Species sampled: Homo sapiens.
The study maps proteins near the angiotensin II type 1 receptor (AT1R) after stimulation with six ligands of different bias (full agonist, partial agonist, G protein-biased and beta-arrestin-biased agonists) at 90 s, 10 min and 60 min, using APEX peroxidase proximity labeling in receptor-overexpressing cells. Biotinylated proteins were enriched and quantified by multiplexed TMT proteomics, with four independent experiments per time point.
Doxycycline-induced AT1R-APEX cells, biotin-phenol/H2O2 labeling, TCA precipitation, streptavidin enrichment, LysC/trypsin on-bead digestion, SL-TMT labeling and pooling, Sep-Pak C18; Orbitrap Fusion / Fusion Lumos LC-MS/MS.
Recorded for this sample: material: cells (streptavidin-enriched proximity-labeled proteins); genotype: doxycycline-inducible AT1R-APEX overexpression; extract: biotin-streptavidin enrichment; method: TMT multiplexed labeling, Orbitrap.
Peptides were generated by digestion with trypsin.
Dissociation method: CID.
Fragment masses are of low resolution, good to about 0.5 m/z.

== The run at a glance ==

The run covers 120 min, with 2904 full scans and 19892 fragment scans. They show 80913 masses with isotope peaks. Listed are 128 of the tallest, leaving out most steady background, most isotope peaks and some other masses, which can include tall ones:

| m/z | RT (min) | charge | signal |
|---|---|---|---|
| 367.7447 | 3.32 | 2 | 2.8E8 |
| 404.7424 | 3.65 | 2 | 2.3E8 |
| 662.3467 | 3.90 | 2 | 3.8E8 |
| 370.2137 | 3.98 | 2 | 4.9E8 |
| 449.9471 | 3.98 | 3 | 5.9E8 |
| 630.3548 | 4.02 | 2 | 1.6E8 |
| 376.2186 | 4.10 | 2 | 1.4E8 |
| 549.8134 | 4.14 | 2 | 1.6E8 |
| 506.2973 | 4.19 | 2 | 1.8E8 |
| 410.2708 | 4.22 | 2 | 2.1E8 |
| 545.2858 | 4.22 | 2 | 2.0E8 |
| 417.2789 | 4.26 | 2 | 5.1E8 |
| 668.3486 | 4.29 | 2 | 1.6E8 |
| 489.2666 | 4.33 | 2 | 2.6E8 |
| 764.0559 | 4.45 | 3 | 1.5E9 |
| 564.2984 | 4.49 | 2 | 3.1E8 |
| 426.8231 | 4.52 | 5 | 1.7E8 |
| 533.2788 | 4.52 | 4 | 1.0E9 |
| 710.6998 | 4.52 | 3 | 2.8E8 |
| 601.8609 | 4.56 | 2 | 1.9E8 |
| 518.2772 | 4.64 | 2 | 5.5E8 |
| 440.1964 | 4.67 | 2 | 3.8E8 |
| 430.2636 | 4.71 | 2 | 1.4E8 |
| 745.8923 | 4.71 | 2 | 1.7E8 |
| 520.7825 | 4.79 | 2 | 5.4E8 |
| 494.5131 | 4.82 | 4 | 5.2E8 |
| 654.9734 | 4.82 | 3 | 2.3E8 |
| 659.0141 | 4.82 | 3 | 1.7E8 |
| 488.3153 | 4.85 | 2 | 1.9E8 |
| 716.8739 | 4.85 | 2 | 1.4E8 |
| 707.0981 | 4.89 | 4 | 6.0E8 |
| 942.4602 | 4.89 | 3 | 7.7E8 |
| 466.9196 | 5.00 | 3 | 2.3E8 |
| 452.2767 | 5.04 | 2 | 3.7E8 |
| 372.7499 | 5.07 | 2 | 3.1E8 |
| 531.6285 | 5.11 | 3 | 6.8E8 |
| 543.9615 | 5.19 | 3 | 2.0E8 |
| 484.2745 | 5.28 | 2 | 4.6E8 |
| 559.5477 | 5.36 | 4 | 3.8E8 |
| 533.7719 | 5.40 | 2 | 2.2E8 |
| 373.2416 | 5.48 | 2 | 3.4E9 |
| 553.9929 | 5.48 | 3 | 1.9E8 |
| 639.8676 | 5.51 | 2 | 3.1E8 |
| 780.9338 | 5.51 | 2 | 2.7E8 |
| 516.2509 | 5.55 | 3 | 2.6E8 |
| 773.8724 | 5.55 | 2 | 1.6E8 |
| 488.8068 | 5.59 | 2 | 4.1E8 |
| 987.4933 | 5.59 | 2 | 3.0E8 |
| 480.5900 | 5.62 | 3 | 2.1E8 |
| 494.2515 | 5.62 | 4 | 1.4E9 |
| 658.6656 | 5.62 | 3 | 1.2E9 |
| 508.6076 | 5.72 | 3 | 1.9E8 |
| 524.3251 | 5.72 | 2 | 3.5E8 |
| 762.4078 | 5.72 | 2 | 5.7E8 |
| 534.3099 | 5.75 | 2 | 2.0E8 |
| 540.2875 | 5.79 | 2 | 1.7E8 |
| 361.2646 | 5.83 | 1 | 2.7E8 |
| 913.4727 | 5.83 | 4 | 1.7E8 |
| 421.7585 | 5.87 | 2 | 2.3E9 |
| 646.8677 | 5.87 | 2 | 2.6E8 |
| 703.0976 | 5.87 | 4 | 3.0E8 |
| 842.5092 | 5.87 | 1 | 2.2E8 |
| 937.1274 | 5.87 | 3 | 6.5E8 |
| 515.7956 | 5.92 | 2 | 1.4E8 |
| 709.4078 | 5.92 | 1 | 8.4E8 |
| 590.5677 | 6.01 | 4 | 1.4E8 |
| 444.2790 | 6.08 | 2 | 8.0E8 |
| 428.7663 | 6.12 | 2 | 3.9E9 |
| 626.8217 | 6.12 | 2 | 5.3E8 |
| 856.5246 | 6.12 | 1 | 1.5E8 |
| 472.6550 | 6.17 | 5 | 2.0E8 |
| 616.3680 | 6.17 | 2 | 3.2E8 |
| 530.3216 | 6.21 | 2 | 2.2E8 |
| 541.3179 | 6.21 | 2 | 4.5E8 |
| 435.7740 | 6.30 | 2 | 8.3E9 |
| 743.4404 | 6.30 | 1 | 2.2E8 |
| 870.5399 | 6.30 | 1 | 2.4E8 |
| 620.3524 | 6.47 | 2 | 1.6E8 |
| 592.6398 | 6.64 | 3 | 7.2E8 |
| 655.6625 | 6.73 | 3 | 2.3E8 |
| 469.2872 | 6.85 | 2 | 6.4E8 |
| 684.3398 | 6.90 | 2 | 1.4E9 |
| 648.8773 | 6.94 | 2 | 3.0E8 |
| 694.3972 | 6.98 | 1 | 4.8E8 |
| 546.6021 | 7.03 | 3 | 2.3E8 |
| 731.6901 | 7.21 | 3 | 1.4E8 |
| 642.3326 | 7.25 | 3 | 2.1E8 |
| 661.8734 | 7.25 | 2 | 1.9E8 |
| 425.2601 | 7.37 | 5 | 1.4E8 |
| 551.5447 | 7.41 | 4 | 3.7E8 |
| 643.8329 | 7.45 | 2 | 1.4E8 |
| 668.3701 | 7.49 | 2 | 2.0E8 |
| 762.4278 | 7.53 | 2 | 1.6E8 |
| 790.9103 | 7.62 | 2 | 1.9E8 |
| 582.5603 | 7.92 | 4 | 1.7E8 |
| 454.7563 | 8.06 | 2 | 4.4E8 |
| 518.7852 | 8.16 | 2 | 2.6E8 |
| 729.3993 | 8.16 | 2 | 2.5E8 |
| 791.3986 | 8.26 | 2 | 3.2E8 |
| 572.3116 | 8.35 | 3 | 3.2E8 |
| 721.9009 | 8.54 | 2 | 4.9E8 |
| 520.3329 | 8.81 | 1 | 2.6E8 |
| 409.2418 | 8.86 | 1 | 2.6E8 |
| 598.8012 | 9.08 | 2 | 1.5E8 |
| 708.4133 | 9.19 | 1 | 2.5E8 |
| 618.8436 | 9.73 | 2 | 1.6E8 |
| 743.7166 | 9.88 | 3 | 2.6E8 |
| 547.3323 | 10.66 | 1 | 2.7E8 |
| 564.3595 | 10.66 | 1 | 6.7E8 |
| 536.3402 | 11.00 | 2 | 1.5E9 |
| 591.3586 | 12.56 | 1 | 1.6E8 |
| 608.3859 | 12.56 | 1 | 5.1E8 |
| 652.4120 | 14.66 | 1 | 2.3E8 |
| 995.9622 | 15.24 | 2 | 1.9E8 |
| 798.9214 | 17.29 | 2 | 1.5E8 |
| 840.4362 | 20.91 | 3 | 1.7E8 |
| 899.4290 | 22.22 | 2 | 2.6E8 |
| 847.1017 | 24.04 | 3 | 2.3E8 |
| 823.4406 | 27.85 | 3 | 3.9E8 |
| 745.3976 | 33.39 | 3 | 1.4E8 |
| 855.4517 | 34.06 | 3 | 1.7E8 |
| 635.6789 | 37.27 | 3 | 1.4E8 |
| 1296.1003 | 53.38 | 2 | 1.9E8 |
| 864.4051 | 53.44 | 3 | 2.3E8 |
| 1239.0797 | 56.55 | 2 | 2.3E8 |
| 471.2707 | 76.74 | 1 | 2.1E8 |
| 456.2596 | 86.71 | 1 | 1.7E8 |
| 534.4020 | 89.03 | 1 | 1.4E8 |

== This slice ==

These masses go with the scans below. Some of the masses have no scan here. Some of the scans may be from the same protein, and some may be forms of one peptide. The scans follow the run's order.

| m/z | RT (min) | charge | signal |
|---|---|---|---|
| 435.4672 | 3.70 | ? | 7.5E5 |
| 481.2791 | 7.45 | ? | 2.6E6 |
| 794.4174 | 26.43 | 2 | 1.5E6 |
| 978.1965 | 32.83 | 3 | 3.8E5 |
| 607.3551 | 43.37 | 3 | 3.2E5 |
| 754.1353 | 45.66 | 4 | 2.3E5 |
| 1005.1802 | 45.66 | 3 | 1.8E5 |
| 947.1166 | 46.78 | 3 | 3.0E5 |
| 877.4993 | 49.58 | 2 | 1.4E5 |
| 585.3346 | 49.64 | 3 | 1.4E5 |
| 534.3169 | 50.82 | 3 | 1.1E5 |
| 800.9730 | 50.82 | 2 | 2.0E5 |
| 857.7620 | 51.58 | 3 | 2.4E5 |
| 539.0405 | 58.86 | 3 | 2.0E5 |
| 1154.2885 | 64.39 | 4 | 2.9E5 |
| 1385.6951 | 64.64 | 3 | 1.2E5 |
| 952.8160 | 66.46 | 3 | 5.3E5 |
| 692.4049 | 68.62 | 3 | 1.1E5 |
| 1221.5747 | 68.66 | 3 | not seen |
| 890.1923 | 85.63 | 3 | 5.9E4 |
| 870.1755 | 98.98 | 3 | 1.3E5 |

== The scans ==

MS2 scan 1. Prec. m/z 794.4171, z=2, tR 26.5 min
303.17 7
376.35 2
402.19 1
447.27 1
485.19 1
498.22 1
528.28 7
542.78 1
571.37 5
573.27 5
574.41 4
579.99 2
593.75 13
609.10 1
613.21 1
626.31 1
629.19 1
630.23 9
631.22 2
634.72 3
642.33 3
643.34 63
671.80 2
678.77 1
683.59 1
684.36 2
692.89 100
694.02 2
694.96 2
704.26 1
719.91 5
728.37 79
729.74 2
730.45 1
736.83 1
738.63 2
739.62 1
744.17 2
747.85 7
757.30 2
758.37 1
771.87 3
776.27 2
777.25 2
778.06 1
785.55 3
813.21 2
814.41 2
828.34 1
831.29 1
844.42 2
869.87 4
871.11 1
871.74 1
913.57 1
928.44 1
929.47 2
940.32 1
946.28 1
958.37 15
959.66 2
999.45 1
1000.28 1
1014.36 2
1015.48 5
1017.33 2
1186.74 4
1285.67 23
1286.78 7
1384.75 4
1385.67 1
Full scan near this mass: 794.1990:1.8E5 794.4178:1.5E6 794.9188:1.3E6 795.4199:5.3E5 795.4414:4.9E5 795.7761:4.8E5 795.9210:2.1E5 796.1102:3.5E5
Peak assignments: [(303.17, "y3"), (571.37, "b3"), (630.23, "y6"), (631.22, "y6 isotope"), (642.33, "b4"), (757.30, "b5"), (758.37, "b5 isotope"), (785.55, "prec-18^2+"), (844.42, "b6"), (929.47, "y9-17"), (958.37, "b7"), (1186.74, "b9"), (1285.67, "b10"), (1286.78, "b10 isotope"), (1384.75, "b11"), (1385.67, "b11 isotope")]
Possible sequences: {"[TMT6plex]-DLIADSNPMVVAN": "99%"}
Source protein: AP-2 complex subunit beta (AP2B1, P63010)

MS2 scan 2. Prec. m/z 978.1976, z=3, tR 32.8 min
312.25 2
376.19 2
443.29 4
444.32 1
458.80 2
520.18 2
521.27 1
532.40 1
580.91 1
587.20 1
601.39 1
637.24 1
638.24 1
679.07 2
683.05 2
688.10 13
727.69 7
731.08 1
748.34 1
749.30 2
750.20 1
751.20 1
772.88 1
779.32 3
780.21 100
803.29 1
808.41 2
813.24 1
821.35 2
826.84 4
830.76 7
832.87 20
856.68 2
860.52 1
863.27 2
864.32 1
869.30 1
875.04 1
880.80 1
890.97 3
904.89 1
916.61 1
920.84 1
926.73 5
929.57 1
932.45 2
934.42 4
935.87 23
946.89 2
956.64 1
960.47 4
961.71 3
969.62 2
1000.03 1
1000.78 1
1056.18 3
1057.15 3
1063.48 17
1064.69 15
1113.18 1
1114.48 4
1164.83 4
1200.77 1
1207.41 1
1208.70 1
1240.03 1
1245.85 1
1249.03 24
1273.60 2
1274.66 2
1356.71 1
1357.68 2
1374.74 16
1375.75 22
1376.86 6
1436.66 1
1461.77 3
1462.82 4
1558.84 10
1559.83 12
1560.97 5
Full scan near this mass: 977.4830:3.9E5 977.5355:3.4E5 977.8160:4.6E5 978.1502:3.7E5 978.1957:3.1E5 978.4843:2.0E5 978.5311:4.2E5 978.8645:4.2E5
Peak assignments: [(443.29, "b2"), (444.32, "b2 isotope"), (688.10, "b11^2+"), (727.69, "b12-18^2+"), (780.21, "y11^2+"), (830.76, "y12^2+"), (934.42, "b7"), (935.87, "y14^2+"), (1063.48, "b8"), (1374.74, "b11"), (1461.77, "y10"), (1558.84, "y11")]
Possible sequences: {"[TMT6plex]-NVPPPSIEPLTPPPQYDEVQEK[TMT6plex]": "90%"}
Source protein: Transmembrane protein 51 (TMEM51, Q9NW97)

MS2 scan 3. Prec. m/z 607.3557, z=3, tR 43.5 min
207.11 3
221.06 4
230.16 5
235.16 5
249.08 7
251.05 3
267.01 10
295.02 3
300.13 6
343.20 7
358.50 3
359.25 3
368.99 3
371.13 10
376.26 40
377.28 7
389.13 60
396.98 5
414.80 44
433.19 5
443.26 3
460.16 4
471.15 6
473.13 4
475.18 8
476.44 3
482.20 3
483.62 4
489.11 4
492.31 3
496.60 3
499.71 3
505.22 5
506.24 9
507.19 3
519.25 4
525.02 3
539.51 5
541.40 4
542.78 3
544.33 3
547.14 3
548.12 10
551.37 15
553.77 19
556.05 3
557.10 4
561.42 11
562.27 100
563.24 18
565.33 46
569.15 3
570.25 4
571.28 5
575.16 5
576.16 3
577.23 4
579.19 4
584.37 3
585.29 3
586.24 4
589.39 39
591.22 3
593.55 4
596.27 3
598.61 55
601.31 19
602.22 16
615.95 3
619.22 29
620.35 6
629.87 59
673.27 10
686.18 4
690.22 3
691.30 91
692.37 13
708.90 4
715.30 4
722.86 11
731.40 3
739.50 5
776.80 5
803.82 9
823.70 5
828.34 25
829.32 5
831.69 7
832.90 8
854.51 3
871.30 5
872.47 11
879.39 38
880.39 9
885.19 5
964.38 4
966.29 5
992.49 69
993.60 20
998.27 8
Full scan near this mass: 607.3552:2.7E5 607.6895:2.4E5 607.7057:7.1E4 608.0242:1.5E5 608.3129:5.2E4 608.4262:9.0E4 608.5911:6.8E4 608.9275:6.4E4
Peak assignments: [(343.20, "b1"), (376.26, "y1"), (377.28, "y1 isotope"), (414.80, "y4^2+"), (471.15, "y5^2+"), (506.24, "b2"), (507.19, "b2 isotope"), (562.27, "y2"), (563.24, "y2 isotope"), (565.33, "b7^2+"), (619.22, "b3"), (620.35, "b3 isotope"), (629.87, "b8^2+"), (673.27, "y3-18"), (691.30, "y3"), (692.37, "y3 isotope"), (722.86, "b9^2+"), (828.34, "y4"), (829.32, "y4 isotope"), (879.39, "b5"), (880.39, "b5 isotope"), (992.49, "b6"), (993.60, "b6 isotope")]
Possible sequences: {"[TMT6plex]-IYLPYLHEWK[TMT6plex]": "99%"}
Source protein: Tumor susceptibility gene 101 protein (TSG101, Q99816)

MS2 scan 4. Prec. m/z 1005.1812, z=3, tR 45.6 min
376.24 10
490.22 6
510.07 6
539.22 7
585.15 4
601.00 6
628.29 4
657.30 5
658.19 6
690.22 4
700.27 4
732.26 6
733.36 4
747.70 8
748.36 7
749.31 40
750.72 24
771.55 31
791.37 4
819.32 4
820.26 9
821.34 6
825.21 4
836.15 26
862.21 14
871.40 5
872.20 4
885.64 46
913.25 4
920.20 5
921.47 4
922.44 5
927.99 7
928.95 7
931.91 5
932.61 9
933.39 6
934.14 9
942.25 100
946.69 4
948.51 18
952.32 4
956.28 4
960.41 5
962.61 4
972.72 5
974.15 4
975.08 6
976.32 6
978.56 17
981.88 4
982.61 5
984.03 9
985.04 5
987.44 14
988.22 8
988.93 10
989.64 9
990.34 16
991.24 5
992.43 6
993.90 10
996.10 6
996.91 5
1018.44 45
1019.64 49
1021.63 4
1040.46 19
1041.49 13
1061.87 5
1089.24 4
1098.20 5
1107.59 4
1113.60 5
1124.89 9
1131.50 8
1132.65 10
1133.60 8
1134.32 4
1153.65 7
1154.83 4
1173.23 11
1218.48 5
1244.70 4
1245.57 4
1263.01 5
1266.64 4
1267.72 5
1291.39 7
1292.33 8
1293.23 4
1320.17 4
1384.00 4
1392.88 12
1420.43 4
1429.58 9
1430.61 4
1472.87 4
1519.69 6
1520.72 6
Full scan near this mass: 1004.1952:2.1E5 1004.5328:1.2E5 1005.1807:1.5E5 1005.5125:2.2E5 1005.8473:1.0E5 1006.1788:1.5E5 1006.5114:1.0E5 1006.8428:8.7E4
Peak assignments: [(376.24, "y1"), (490.22, "b2"), (539.22, "y2"), (732.26, "b4"), (749.31, "y4"), (771.55, "b11^2+"), (819.32, "b5"), (820.26, "y5"), (836.15, "b12^2+"), (862.21, "y13^2+"), (885.64, "b13^2+"), (921.47, "y6"), (942.25, "b14^2+"), (948.51, "b6"), (989.64, "b15-18^2+"), (1018.44, "y7"), (1113.60, "y8-18"), (1131.50, "y8"), (1244.70, "y9"), (1245.57, "y9 isotope"), (1291.39, "b9"), (1472.87, "y11")]
Possible sequences: {"[TMT6plex]-MENQSENNDIDEVIIPTAPLYK[TMT6plex], carrying a sodium ion in place of a proton (+21.982 Da) at an undetermined site": "90%"}
Source protein: Tumor susceptibility gene 101 protein (TSG101, Q99816)

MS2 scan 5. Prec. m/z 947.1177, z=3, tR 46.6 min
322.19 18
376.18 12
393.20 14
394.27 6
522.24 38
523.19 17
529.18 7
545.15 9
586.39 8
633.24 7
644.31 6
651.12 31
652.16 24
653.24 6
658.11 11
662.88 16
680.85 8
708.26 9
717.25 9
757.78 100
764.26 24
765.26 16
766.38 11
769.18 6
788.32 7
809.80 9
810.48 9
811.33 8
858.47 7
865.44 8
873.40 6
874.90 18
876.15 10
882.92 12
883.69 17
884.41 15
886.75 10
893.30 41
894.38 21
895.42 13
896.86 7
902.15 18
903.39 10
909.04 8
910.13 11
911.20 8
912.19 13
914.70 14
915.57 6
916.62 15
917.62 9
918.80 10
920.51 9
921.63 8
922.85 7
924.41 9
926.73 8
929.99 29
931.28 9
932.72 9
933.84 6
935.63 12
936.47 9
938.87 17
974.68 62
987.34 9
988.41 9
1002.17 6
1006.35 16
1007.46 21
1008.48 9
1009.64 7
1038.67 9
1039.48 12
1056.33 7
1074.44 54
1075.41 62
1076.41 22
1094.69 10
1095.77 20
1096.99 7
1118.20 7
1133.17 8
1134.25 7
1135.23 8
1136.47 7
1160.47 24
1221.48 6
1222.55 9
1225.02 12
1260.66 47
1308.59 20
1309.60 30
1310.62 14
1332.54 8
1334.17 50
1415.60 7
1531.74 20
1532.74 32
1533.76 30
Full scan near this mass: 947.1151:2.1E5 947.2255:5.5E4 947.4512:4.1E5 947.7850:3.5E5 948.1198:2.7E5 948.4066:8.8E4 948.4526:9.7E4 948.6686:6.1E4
Peak assignments: [(322.19, "y2"), (376.18, "y3-17"), (393.20, "y3"), (522.24, "y4"), (523.19, "y4 isotope"), (529.18, "b2"), (633.24, "y5-18"), (644.31, "b3"), (651.12, "y5"), (764.26, "y6"), (809.80, "b12^2+"), (883.69, "y15^2+"), (884.41, "b5-18"), (893.30, "y7"), (894.38, "y7 isotope"), (1006.35, "y8"), (1038.67, "b16^2+"), (1056.33, "b7-18"), (1074.44, "b7"), (1221.48, "y10"), (1308.59, "y11"), (1531.74, "b11")]
Possible sequences: {"[TMT6plex]-WIDEEGDPC[Carbamidomethyl]TVSSQLELEEAFR": "99%"}
Source protein: Protein kinase C iota type (PRKCI, P41743)

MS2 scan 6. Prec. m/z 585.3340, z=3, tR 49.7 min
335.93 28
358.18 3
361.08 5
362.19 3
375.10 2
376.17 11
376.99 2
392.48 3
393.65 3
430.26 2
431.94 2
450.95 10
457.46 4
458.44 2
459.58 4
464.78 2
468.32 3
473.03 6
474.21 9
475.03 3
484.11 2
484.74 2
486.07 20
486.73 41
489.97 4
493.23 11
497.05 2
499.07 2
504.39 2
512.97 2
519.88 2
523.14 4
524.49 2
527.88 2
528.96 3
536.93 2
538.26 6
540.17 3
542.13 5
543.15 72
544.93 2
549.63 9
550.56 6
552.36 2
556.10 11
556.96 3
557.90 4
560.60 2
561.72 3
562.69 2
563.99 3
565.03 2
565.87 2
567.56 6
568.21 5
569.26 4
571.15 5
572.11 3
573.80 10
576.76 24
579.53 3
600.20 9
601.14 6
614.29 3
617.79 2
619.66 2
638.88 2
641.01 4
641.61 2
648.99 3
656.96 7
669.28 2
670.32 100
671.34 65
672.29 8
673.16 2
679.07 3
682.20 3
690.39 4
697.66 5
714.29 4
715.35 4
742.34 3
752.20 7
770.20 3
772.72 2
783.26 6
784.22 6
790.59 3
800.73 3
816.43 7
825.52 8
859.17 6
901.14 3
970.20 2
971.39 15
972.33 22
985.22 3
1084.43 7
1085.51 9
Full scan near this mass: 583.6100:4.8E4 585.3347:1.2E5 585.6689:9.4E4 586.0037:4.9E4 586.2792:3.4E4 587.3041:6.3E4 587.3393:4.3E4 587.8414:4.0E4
Peak assignments: [(335.93, "y6^2+"), (361.08, "y3"), (450.95, "b6^2+"), (474.21, "y4"), (475.03, "y4 isotope"), (486.73, "b7^2+"), (543.15, "b8^2+"), (670.32, "y6"), (714.29, "b4"), (971.39, "b7")]
Possible sequences: {"[TMT6plex]-EELIADALPVLADR": "99%"}
Source protein: Plakophilin-1 (PKP1, Q13835)

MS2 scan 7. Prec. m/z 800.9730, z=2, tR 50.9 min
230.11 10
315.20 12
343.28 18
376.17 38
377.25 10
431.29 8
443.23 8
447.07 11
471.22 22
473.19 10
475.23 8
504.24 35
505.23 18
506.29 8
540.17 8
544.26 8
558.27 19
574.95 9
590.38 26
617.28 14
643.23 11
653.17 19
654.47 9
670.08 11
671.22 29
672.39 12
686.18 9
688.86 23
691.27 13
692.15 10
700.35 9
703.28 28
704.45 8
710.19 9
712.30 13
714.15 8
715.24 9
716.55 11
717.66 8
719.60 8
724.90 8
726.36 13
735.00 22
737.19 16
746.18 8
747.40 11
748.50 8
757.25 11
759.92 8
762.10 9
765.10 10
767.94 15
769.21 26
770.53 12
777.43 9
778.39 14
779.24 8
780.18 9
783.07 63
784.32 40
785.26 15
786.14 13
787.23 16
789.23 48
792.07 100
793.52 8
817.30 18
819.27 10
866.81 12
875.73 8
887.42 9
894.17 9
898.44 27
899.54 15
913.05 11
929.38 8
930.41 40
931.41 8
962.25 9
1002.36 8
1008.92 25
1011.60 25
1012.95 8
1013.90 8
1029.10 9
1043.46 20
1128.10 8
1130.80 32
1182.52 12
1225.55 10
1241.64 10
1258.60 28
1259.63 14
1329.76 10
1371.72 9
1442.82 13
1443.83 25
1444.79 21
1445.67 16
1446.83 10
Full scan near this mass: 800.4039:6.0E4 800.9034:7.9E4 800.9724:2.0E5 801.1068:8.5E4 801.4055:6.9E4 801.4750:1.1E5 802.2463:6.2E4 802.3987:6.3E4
Peak assignments: [(315.20, "a1"), (343.28, "b1"), (443.23, "a2"), (471.22, "b2"), (540.17, "b3-18"), (558.27, "b3"), (671.22, "b4"), (672.39, "b4 isotope"), (703.28, "y6"), (704.45, "y6 isotope"), (784.32, "b5"), (785.26, "b5 isotope"), (792.07, "prec-18^2+"), (817.30, "y7"), (898.44, "b6"), (899.54, "b6 isotope"), (930.41, "y8"), (931.41, "y8 isotope"), (1011.60, "b7"), (1043.46, "y9"), (1182.52, "b9"), (1258.60, "y11"), (1259.63, "y11 isotope"), (1329.76, "b10")]
Possible sequences: {"[TMT6plex]-LQSILNIGNFPR": "99%"}
Source protein: Granule associated Rac and RHOG effector protein 1 (GARRE1, O15063)

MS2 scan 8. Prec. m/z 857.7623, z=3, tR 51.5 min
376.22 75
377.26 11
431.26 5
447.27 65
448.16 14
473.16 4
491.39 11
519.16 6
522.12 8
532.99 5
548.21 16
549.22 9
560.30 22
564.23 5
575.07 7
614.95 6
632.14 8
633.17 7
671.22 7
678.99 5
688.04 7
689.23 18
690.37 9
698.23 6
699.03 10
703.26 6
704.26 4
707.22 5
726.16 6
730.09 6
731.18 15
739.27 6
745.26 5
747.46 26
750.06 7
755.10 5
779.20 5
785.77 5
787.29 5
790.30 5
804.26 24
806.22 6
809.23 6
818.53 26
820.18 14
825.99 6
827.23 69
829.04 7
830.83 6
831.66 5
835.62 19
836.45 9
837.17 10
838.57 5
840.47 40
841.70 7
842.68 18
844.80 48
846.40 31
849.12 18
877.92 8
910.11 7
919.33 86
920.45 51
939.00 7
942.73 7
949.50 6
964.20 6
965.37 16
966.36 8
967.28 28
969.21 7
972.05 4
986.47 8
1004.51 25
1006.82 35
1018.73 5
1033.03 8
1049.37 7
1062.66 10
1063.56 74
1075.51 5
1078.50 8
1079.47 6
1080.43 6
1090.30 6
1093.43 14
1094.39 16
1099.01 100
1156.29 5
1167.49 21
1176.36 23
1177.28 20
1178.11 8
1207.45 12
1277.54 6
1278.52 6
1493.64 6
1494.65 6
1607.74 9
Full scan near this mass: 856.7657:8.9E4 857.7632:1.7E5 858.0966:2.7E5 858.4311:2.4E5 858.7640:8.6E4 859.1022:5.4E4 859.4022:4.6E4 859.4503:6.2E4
Peak assignments: [(376.22, "y1"), (377.26, "y1 isotope"), (447.27, "y2"), (448.16, "y2 isotope"), (560.30, "y3"), (689.23, "y4 or y10-18^2+"), (698.23, "y10^2+"), (747.46, "b12^2+"), (804.26, "b13^2+"), (818.53, "y5 or y12-17^2+"), (820.18, "b6"), (827.23, "y12^2+"), (919.33, "b7"), (920.45, "b7 isotope"), (965.37, "y6"), (966.36, "y6 isotope"), (1006.82, "b16^2+"), (1078.50, "y7"), (1079.47, "y7 isotope"), (1176.36, "b9"), (1177.28, "b9 isotope"), (1493.64, "b12"), (1494.65, "b12 isotope")]
Possible sequences: {"[TMT6plex]-GTSDDDVPC[Carbamidomethyl]PGYLFEEIAK[TMT6plex]": "99%"}
Source protein: AP-4 complex accessory subunit Tepsin (TEPSIN, Q96N21)

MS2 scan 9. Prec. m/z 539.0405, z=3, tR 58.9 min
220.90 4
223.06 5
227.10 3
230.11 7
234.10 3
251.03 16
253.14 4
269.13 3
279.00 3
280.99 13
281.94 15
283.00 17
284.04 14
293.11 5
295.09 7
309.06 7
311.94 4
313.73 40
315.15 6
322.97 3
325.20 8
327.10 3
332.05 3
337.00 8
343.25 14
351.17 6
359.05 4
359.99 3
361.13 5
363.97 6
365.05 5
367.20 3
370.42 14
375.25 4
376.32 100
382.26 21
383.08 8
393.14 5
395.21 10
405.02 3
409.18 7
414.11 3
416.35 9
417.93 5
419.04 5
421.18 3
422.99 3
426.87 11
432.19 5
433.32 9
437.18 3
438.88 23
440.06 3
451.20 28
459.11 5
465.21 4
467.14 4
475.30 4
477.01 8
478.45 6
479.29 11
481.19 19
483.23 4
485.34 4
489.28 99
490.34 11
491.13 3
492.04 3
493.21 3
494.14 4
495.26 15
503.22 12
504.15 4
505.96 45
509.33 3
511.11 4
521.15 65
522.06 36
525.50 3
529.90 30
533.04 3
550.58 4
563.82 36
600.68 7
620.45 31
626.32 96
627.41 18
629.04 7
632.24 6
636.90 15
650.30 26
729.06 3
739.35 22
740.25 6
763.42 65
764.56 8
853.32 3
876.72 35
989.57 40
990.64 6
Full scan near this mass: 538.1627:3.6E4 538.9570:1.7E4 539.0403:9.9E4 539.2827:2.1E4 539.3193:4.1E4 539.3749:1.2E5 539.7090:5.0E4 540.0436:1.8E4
Peak assignments: [(313.73, "y3^2+"), (315.15, "a1"), (343.25, "b1"), (370.42, "y4^2+"), (376.32, "y1"), (382.26, "b5^2+"), (426.87, "y5^2+"), (438.88, "b6^2+"), (483.23, "y6^2+"), (489.28, "y2"), (490.34, "y2 isotope"), (495.26, "b7^2+"), (563.82, "b8^2+"), (620.45, "b9^2+"), (626.32, "y3"), (627.41, "y3 isotope"), (636.90, "y9^2+"), (650.30, "b4"), (739.35, "y4"), (740.25, "y4 isotope"), (763.42, "b5"), (764.56, "b5 isotope"), (989.57, "b7"), (990.64, "b7 isotope")]
Possible sequences: {"[TMT6plex]-LPPILIIHLK[TMT6plex]": "99%"}
Source protein: Ubiquitin carboxyl-terminal hydrolase 32 (USP32, Q8NFA0)

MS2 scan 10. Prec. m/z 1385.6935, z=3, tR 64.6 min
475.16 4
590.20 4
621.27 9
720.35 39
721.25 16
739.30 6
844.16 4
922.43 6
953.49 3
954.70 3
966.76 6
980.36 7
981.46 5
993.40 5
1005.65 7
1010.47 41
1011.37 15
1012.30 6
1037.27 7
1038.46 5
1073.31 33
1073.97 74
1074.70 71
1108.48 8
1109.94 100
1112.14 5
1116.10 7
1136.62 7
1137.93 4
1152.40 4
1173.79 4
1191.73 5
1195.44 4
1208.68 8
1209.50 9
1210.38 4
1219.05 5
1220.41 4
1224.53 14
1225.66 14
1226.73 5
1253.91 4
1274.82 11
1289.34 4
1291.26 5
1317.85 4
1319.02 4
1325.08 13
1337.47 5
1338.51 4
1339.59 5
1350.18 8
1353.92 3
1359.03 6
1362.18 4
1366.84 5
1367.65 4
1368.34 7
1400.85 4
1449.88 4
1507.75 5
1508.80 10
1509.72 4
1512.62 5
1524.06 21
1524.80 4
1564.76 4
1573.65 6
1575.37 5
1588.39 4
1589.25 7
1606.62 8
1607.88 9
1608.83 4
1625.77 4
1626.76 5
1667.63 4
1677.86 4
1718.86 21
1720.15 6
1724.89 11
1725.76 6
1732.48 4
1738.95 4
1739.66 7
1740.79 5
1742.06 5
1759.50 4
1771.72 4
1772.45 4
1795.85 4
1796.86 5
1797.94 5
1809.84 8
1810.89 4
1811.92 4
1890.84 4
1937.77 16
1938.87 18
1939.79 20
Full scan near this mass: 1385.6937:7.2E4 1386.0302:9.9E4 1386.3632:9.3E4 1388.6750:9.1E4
Peak assignments: [(475.16, "y2"), (590.20, "y3"), (621.27, "b3"), (720.35, "b4"), (721.25, "b4 isotope"), (953.49, "y6"), (980.36, "b6"), (981.46, "b6 isotope"), (1010.47, "y7"), (1011.37, "y7 isotope"), (1073.97, "y18^2+"), (1109.94, "y8 or b7"), (1173.79, "y20^2+"), (1209.50, "y21^2+"), (1224.53, "y9"), (1274.82, "y22^2+"), (1507.75, "b11"), (1606.62, "b12"), (1795.85, "y14"), (1796.86, "y14 isotope"), (1937.77, "b15"), (1938.87, "b15 isotope")]
Possible sequences: {"[TMT6plex]-NYNVPYEPDSVVMAEAPPGVETDLIDVGFTDDVK[TMT6plex] via the M+1 peak": "60%", "[TMT6plex]-N[Deamidated]YNVPYEPDSVVMAEAPPGVETDLIDVGFTDDVK[TMT6plex]": "20%", "[TMT6plex]-NYN[Deamidated]VPYEPDSVVMAEAPPGVETDLIDVGFTDDVK[TMT6plex]": "15%"}
The extra dalton could be deamidation or an isotope peak.
Source protein: IST1 homolog (IST1, P53990)

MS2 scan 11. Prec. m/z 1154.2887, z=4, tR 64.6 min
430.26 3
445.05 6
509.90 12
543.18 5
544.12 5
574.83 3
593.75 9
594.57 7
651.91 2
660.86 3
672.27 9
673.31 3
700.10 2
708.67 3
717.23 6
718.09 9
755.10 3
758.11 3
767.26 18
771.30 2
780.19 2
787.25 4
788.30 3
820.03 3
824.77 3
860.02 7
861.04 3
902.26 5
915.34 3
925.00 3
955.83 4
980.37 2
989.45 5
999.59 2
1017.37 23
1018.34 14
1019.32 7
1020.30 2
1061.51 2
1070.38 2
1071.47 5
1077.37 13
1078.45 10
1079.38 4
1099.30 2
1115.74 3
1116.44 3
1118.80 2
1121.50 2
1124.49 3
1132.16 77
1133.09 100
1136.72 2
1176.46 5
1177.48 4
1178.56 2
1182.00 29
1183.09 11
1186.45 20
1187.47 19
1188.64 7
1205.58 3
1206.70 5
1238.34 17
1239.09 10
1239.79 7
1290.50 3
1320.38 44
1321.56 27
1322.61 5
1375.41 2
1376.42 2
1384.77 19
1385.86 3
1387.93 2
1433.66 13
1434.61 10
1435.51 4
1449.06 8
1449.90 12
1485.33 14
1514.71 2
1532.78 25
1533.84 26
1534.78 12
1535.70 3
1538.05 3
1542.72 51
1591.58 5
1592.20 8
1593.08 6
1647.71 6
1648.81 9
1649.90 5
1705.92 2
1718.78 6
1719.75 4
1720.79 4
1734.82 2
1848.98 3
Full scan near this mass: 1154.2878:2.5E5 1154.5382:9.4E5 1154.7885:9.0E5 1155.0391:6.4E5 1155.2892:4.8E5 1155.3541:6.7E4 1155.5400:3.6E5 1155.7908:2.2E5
Peak assignments: [(430.26, "b2"), (509.90, "y10^2+"), (543.18, "b3"), (593.75, "y12^2+"), (672.27, "b4"), (673.31, "b4 isotope"), (787.25, "b5"), (902.26, "b6"), (1017.37, "b7"), (1132.16, "y21^2+"), (1182.00, "y22^2+"), (1186.45, "y12"), (1205.58, "b9"), (1238.34, "y23^2+ or y34^3+"), (1320.38, "b10"), (1321.56, "b10 isotope"), (1433.66, "b11"), (1434.61, "b11 isotope"), (1514.71, "b12-18"), (1532.78, "b12 or y28-18^2+"), (1718.78, "b14"), (1719.75, "b14 isotope")]
Possible sequences: {"[TMT6plex]-SLLEDDDMGDLVDAEEYLVPQQGFFC[Carbamidomethyl]PDPAPGAGGMVHHR": "99%"}
Source protein: Receptor tyrosine-protein kinase erbB-2 (ERBB2, P04626)

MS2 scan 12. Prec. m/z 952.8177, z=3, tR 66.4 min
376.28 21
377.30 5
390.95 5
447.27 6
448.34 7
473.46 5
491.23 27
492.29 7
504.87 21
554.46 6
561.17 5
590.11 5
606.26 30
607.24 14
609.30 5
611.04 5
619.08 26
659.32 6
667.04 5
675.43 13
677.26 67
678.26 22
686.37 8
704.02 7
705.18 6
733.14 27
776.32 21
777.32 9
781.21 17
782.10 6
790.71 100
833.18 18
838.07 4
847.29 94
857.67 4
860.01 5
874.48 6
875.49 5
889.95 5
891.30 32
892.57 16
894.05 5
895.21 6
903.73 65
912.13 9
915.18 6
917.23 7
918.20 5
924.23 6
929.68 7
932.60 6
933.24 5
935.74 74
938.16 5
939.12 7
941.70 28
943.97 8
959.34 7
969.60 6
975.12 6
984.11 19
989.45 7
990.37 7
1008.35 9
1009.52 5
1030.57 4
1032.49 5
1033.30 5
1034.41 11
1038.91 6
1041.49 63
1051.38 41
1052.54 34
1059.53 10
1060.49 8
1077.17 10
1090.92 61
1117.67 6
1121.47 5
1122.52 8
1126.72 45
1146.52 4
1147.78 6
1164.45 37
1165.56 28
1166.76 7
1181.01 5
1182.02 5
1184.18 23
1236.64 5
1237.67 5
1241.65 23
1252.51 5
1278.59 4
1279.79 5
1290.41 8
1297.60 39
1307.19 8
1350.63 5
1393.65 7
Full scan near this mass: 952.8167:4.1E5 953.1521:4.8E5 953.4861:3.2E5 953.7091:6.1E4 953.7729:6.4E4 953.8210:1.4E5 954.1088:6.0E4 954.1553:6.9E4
Peak assignments: [(376.28, "y1"), (377.30, "y1 isotope"), (491.23, "y2"), (492.29, "y2 isotope"), (504.87, "b8^2+"), (606.26, "y3"), (607.24, "y3 isotope"), (609.30, "b3"), (675.43, "b11^2+"), (677.26, "y4"), (678.26, "y4 isotope"), (733.14, "b12^2+"), (776.32, "y5"), (777.32, "y5 isotope"), (781.21, "b5"), (782.10, "b5 isotope"), (790.71, "b13^2+"), (847.29, "b14^2+"), (891.30, "y6"), (903.73, "b15^2+"), (990.37, "b8-18"), (1008.35, "b8"), (1009.52, "b8 isotope"), (1034.41, "y7-17"), (1041.49, "b17^2+"), (1051.38, "y7"), (1052.54, "y7 isotope"), (1090.92, "b18^2+"), (1121.47, "b9"), (1164.45, "y8"), (1165.56, "y8 isotope"), (1236.64, "b10")]
Possible sequences: {"[TMT6plex]-LEHGDGGILDLDDILC[Carbamidomethyl]DVADDK[TMT6plex]": "99%"}
Source protein: Partitioning defective 3 homolog (PARD3, Q8TEW0)

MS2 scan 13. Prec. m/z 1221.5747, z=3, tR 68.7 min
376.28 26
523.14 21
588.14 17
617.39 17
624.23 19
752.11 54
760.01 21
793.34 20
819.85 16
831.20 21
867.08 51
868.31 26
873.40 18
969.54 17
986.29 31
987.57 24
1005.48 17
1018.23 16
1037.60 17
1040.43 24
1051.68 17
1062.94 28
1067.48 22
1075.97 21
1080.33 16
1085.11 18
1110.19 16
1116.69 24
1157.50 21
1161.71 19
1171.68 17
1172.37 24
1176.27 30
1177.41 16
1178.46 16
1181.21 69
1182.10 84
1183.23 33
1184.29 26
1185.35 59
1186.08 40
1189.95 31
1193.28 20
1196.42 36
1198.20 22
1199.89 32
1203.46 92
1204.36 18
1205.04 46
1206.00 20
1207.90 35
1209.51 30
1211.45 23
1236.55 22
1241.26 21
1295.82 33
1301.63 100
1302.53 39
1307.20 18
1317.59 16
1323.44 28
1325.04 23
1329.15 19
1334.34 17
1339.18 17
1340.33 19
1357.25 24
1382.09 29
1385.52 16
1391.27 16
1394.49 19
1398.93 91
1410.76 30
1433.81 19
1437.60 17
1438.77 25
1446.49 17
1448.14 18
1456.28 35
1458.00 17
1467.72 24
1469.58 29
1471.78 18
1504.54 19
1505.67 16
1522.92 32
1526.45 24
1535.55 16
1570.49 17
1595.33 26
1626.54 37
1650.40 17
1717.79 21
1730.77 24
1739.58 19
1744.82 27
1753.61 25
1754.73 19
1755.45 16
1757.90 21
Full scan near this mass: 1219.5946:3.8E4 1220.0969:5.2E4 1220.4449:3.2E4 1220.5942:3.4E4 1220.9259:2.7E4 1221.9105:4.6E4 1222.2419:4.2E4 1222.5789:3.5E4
Peak assignments: none
Possible sequences: unassigned

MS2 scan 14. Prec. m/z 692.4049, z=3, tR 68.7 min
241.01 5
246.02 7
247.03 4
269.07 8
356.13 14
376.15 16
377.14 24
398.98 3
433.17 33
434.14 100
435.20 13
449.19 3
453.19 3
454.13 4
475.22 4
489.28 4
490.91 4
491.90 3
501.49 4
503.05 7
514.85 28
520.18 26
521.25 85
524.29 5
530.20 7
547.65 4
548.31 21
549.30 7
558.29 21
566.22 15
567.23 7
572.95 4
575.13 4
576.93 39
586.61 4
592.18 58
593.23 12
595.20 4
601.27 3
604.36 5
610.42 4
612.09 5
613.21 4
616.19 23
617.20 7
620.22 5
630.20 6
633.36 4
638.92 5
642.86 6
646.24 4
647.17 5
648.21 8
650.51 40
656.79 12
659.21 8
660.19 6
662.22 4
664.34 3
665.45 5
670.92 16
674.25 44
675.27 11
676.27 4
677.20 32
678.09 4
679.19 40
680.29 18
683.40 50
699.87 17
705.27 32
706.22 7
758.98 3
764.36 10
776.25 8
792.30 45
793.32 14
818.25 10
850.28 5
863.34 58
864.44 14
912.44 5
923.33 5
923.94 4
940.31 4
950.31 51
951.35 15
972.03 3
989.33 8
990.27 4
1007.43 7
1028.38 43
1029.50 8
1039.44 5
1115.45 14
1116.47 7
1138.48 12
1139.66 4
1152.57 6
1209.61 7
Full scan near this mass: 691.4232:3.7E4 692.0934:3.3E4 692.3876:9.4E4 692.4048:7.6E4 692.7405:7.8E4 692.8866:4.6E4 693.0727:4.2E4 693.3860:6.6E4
Peak assignments: [(376.15, "y1"), (433.17, "y2"), (475.22, "a2"), (503.05, "b2"), (520.18, "b7^2+"), (530.20, "y3-18"), (548.31, "y3"), (549.30, "y3 isotope"), (576.93, "b8^2+"), (616.19, "b3"), (617.20, "b3 isotope"), (650.51, "b9^2+"), (659.21, "y4-18"), (677.20, "y4"), (678.09, "y4 isotope"), (699.87, "b10^2+"), (764.36, "b11^2+"), (776.25, "y5"), (940.31, "b6"), (1039.44, "b7"), (1152.57, "b8")]
Possible sequences: {"[TMT6plex]-C[Carbamidomethyl]LIPLNVLFVEDGK[TMT6plex]": "90%"}
Source protein: AP-2 complex subunit beta (AP2B1, P63010)

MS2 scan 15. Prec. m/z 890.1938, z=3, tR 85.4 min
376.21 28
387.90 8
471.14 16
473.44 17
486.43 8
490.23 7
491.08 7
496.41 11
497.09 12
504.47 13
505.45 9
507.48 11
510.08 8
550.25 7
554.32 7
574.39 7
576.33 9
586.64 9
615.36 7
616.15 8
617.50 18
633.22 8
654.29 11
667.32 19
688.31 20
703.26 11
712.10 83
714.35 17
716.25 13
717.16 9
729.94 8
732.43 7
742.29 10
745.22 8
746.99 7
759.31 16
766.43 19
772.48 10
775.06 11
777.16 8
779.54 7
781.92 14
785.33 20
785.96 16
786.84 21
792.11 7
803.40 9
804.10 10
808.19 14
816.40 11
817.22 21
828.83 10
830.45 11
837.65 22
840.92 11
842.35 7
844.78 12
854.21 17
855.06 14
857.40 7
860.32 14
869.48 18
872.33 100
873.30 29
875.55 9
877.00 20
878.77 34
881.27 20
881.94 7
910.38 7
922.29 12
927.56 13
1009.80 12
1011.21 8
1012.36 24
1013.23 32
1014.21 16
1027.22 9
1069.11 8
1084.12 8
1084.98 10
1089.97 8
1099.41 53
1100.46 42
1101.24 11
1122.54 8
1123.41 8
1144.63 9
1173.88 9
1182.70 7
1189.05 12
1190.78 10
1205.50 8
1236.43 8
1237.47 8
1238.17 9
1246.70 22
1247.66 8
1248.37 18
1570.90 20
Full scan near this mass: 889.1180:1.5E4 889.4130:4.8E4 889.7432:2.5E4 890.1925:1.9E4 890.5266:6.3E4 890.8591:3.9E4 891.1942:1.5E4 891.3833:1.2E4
Peak assignments: [(376.21, "y1"), (471.14, "b2"), (617.50, "y3"), (667.32, "b4"), (688.31, "y4"), (712.10, "b11^2+"), (766.43, "b5"), (785.33, "b12^2+"), (816.40, "y5"), (828.83, "b13^2+"), (830.45, "y12^2+"), (910.38, "b7"), (1012.36, "y7"), (1099.41, "y8 or y18^2+"), (1122.54, "b9"), (1246.70, "y9"), (1247.66, "y9 isotope")]
Possible sequences: {"[TMT6plex]-QIPVVGSVLNWFSPVQALQK[TMT6plex]": "99%"}
Source protein: Pyridoxal-dependent decarboxylase domain-containing protein 1 (PDXDC1, Q6P996)

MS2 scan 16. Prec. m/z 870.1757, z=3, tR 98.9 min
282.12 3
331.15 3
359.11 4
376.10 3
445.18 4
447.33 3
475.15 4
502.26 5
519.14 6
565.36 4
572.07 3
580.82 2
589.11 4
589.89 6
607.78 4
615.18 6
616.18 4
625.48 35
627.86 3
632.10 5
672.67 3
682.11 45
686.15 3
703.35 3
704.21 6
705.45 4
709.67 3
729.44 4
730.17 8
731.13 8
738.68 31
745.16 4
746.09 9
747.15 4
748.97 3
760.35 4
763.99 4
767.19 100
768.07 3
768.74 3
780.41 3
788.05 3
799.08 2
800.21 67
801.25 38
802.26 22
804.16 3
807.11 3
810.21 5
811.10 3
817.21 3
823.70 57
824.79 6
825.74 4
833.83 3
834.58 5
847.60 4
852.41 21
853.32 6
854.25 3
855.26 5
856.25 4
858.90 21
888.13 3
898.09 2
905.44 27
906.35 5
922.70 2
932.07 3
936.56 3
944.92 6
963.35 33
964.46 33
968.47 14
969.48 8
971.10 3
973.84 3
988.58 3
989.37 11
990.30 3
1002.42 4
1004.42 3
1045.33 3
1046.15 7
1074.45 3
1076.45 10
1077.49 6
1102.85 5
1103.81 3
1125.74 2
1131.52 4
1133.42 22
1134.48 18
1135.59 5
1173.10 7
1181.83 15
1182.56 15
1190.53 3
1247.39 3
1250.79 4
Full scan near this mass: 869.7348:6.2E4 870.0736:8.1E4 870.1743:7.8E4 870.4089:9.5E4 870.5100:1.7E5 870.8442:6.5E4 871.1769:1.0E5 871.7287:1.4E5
Peak assignments: [(359.11, "y3"), (519.14, "y4"), (625.48, "b11^2+"), (682.11, "b12^2+"), (703.35, "y6"), (738.68, "b13^2+"), (767.19, "b14^2+"), (800.21, "y7"), (801.25, "y7 isotope"), (823.70, "b15^2+"), (905.44, "b16^2+"), (963.35, "y8"), (968.47, "b8"), (969.48, "b8 isotope"), (989.37, "b18^2+"), (1076.45, "y9"), (1077.49, "y9 isotope"), (1133.42, "y10"), (1134.48, "y10 isotope")]
Possible sequences: {"[TMT6plex]-LGEVGVALPLALLGLYPALC[Carbamidomethyl]SPR": "90%"}
Source protein: Proline-rich transmembrane protein 4 (PRRT4, C9JH25)

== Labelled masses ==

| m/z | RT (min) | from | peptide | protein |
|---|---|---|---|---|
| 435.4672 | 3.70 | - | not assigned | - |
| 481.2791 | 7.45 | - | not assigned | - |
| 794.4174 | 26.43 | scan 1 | [TMT6plex]-DLIADSNPMVVAN | AP2B1 |
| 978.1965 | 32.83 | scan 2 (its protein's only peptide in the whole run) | [TMT6plex]-NVPPPSIEPLTPPPQYDEVQEK[TMT6plex] | TMEM51 (rests on one peptide) |
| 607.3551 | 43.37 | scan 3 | [TMT6plex]-IYLPYLHEWK[TMT6plex] | TSG101 |
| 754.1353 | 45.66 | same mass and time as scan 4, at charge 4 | [TMT6plex]-MENQSENNDIDEVIIPTAPLYK[TMT6plex] + a sodium ion in place of a proton (+21.982 Da) (site open) | TSG101 |
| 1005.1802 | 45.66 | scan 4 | [TMT6plex]-MENQSENNDIDEVIIPTAPLYK[TMT6plex] with a sodium ion in place of a proton (+21.982 Da); the site is not settled | TSG101 |
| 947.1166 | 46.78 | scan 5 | [TMT6plex]-WIDEEGDPC[Carbamidomethyl]TVSSQLELEEAFR | PRKCI |
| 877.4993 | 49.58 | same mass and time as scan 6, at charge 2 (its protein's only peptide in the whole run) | [TMT6plex]-EELIADALPVLADR | PKP1 (rests on one peptide) |
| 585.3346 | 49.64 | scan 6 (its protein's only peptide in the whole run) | [TMT6plex]-EELIADALPVLADR | PKP1 (rests on one peptide) |
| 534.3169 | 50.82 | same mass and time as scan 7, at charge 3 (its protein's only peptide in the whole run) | [TMT6plex]-LQSILNIGNFPR | GARRE1 (rests on one peptide) |
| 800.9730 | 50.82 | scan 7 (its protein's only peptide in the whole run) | [TMT6plex]-LQSILNIGNFPR | GARRE1 (rests on one peptide) |
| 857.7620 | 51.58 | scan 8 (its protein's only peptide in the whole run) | [TMT6plex]-GTSDDDVPC[Carbamidomethyl]PGYLFEEIAK[TMT6plex] | TEPSIN (rests on one peptide) |
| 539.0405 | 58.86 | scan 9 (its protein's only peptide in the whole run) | [TMT6plex]-LPPILIIHLK[TMT6plex] | USP32 (rests on one peptide) |
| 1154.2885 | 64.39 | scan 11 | [TMT6plex]-SLLEDDDMGDLVDAEEYLVPQQGFFC[Carbamidomethyl]PDPAPGAGGMVHHR | ERBB2 |
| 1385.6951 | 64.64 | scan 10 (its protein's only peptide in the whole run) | [TMT6plex]-NYNVPYEPDSVVMAEAPPGVETDLIDVGFTDDVK[TMT6plex] via the M+1 peak (uncertain) | IST1 (rests on one peptide) |
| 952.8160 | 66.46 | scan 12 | [TMT6plex]-LEHGDGGILDLDDILC[Carbamidomethyl]DVADDK[TMT6plex] | PARD3 |
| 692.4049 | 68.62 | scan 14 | [TMT6plex]-C[Carbamidomethyl]LIPLNVLFVEDGK[TMT6plex] | AP2B1 |
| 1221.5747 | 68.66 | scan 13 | not assigned | - |
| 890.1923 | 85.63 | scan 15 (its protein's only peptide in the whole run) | [TMT6plex]-QIPVVGSVLNWFSPVQALQK[TMT6plex] | PDXDC1 (rests on one peptide) |
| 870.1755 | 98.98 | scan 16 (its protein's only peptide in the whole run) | [TMT6plex]-LGEVGVALPLALLGLYPALC[Carbamidomethyl]SPR | PRRT4 (rests on one peptide) |

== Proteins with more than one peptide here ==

- Scans 1 and 14: 2 peptides of AP-2 complex subunit beta (AP2B1, P63010). These scans cover residues 167-179 and 818-831 of its 937 residues.
- Scans 3 and 4: 2 peptides of Tumor susceptibility gene 101 protein (TSG101, Q99816). These scans cover residues 109-118 and 305-326 of its 390 residues.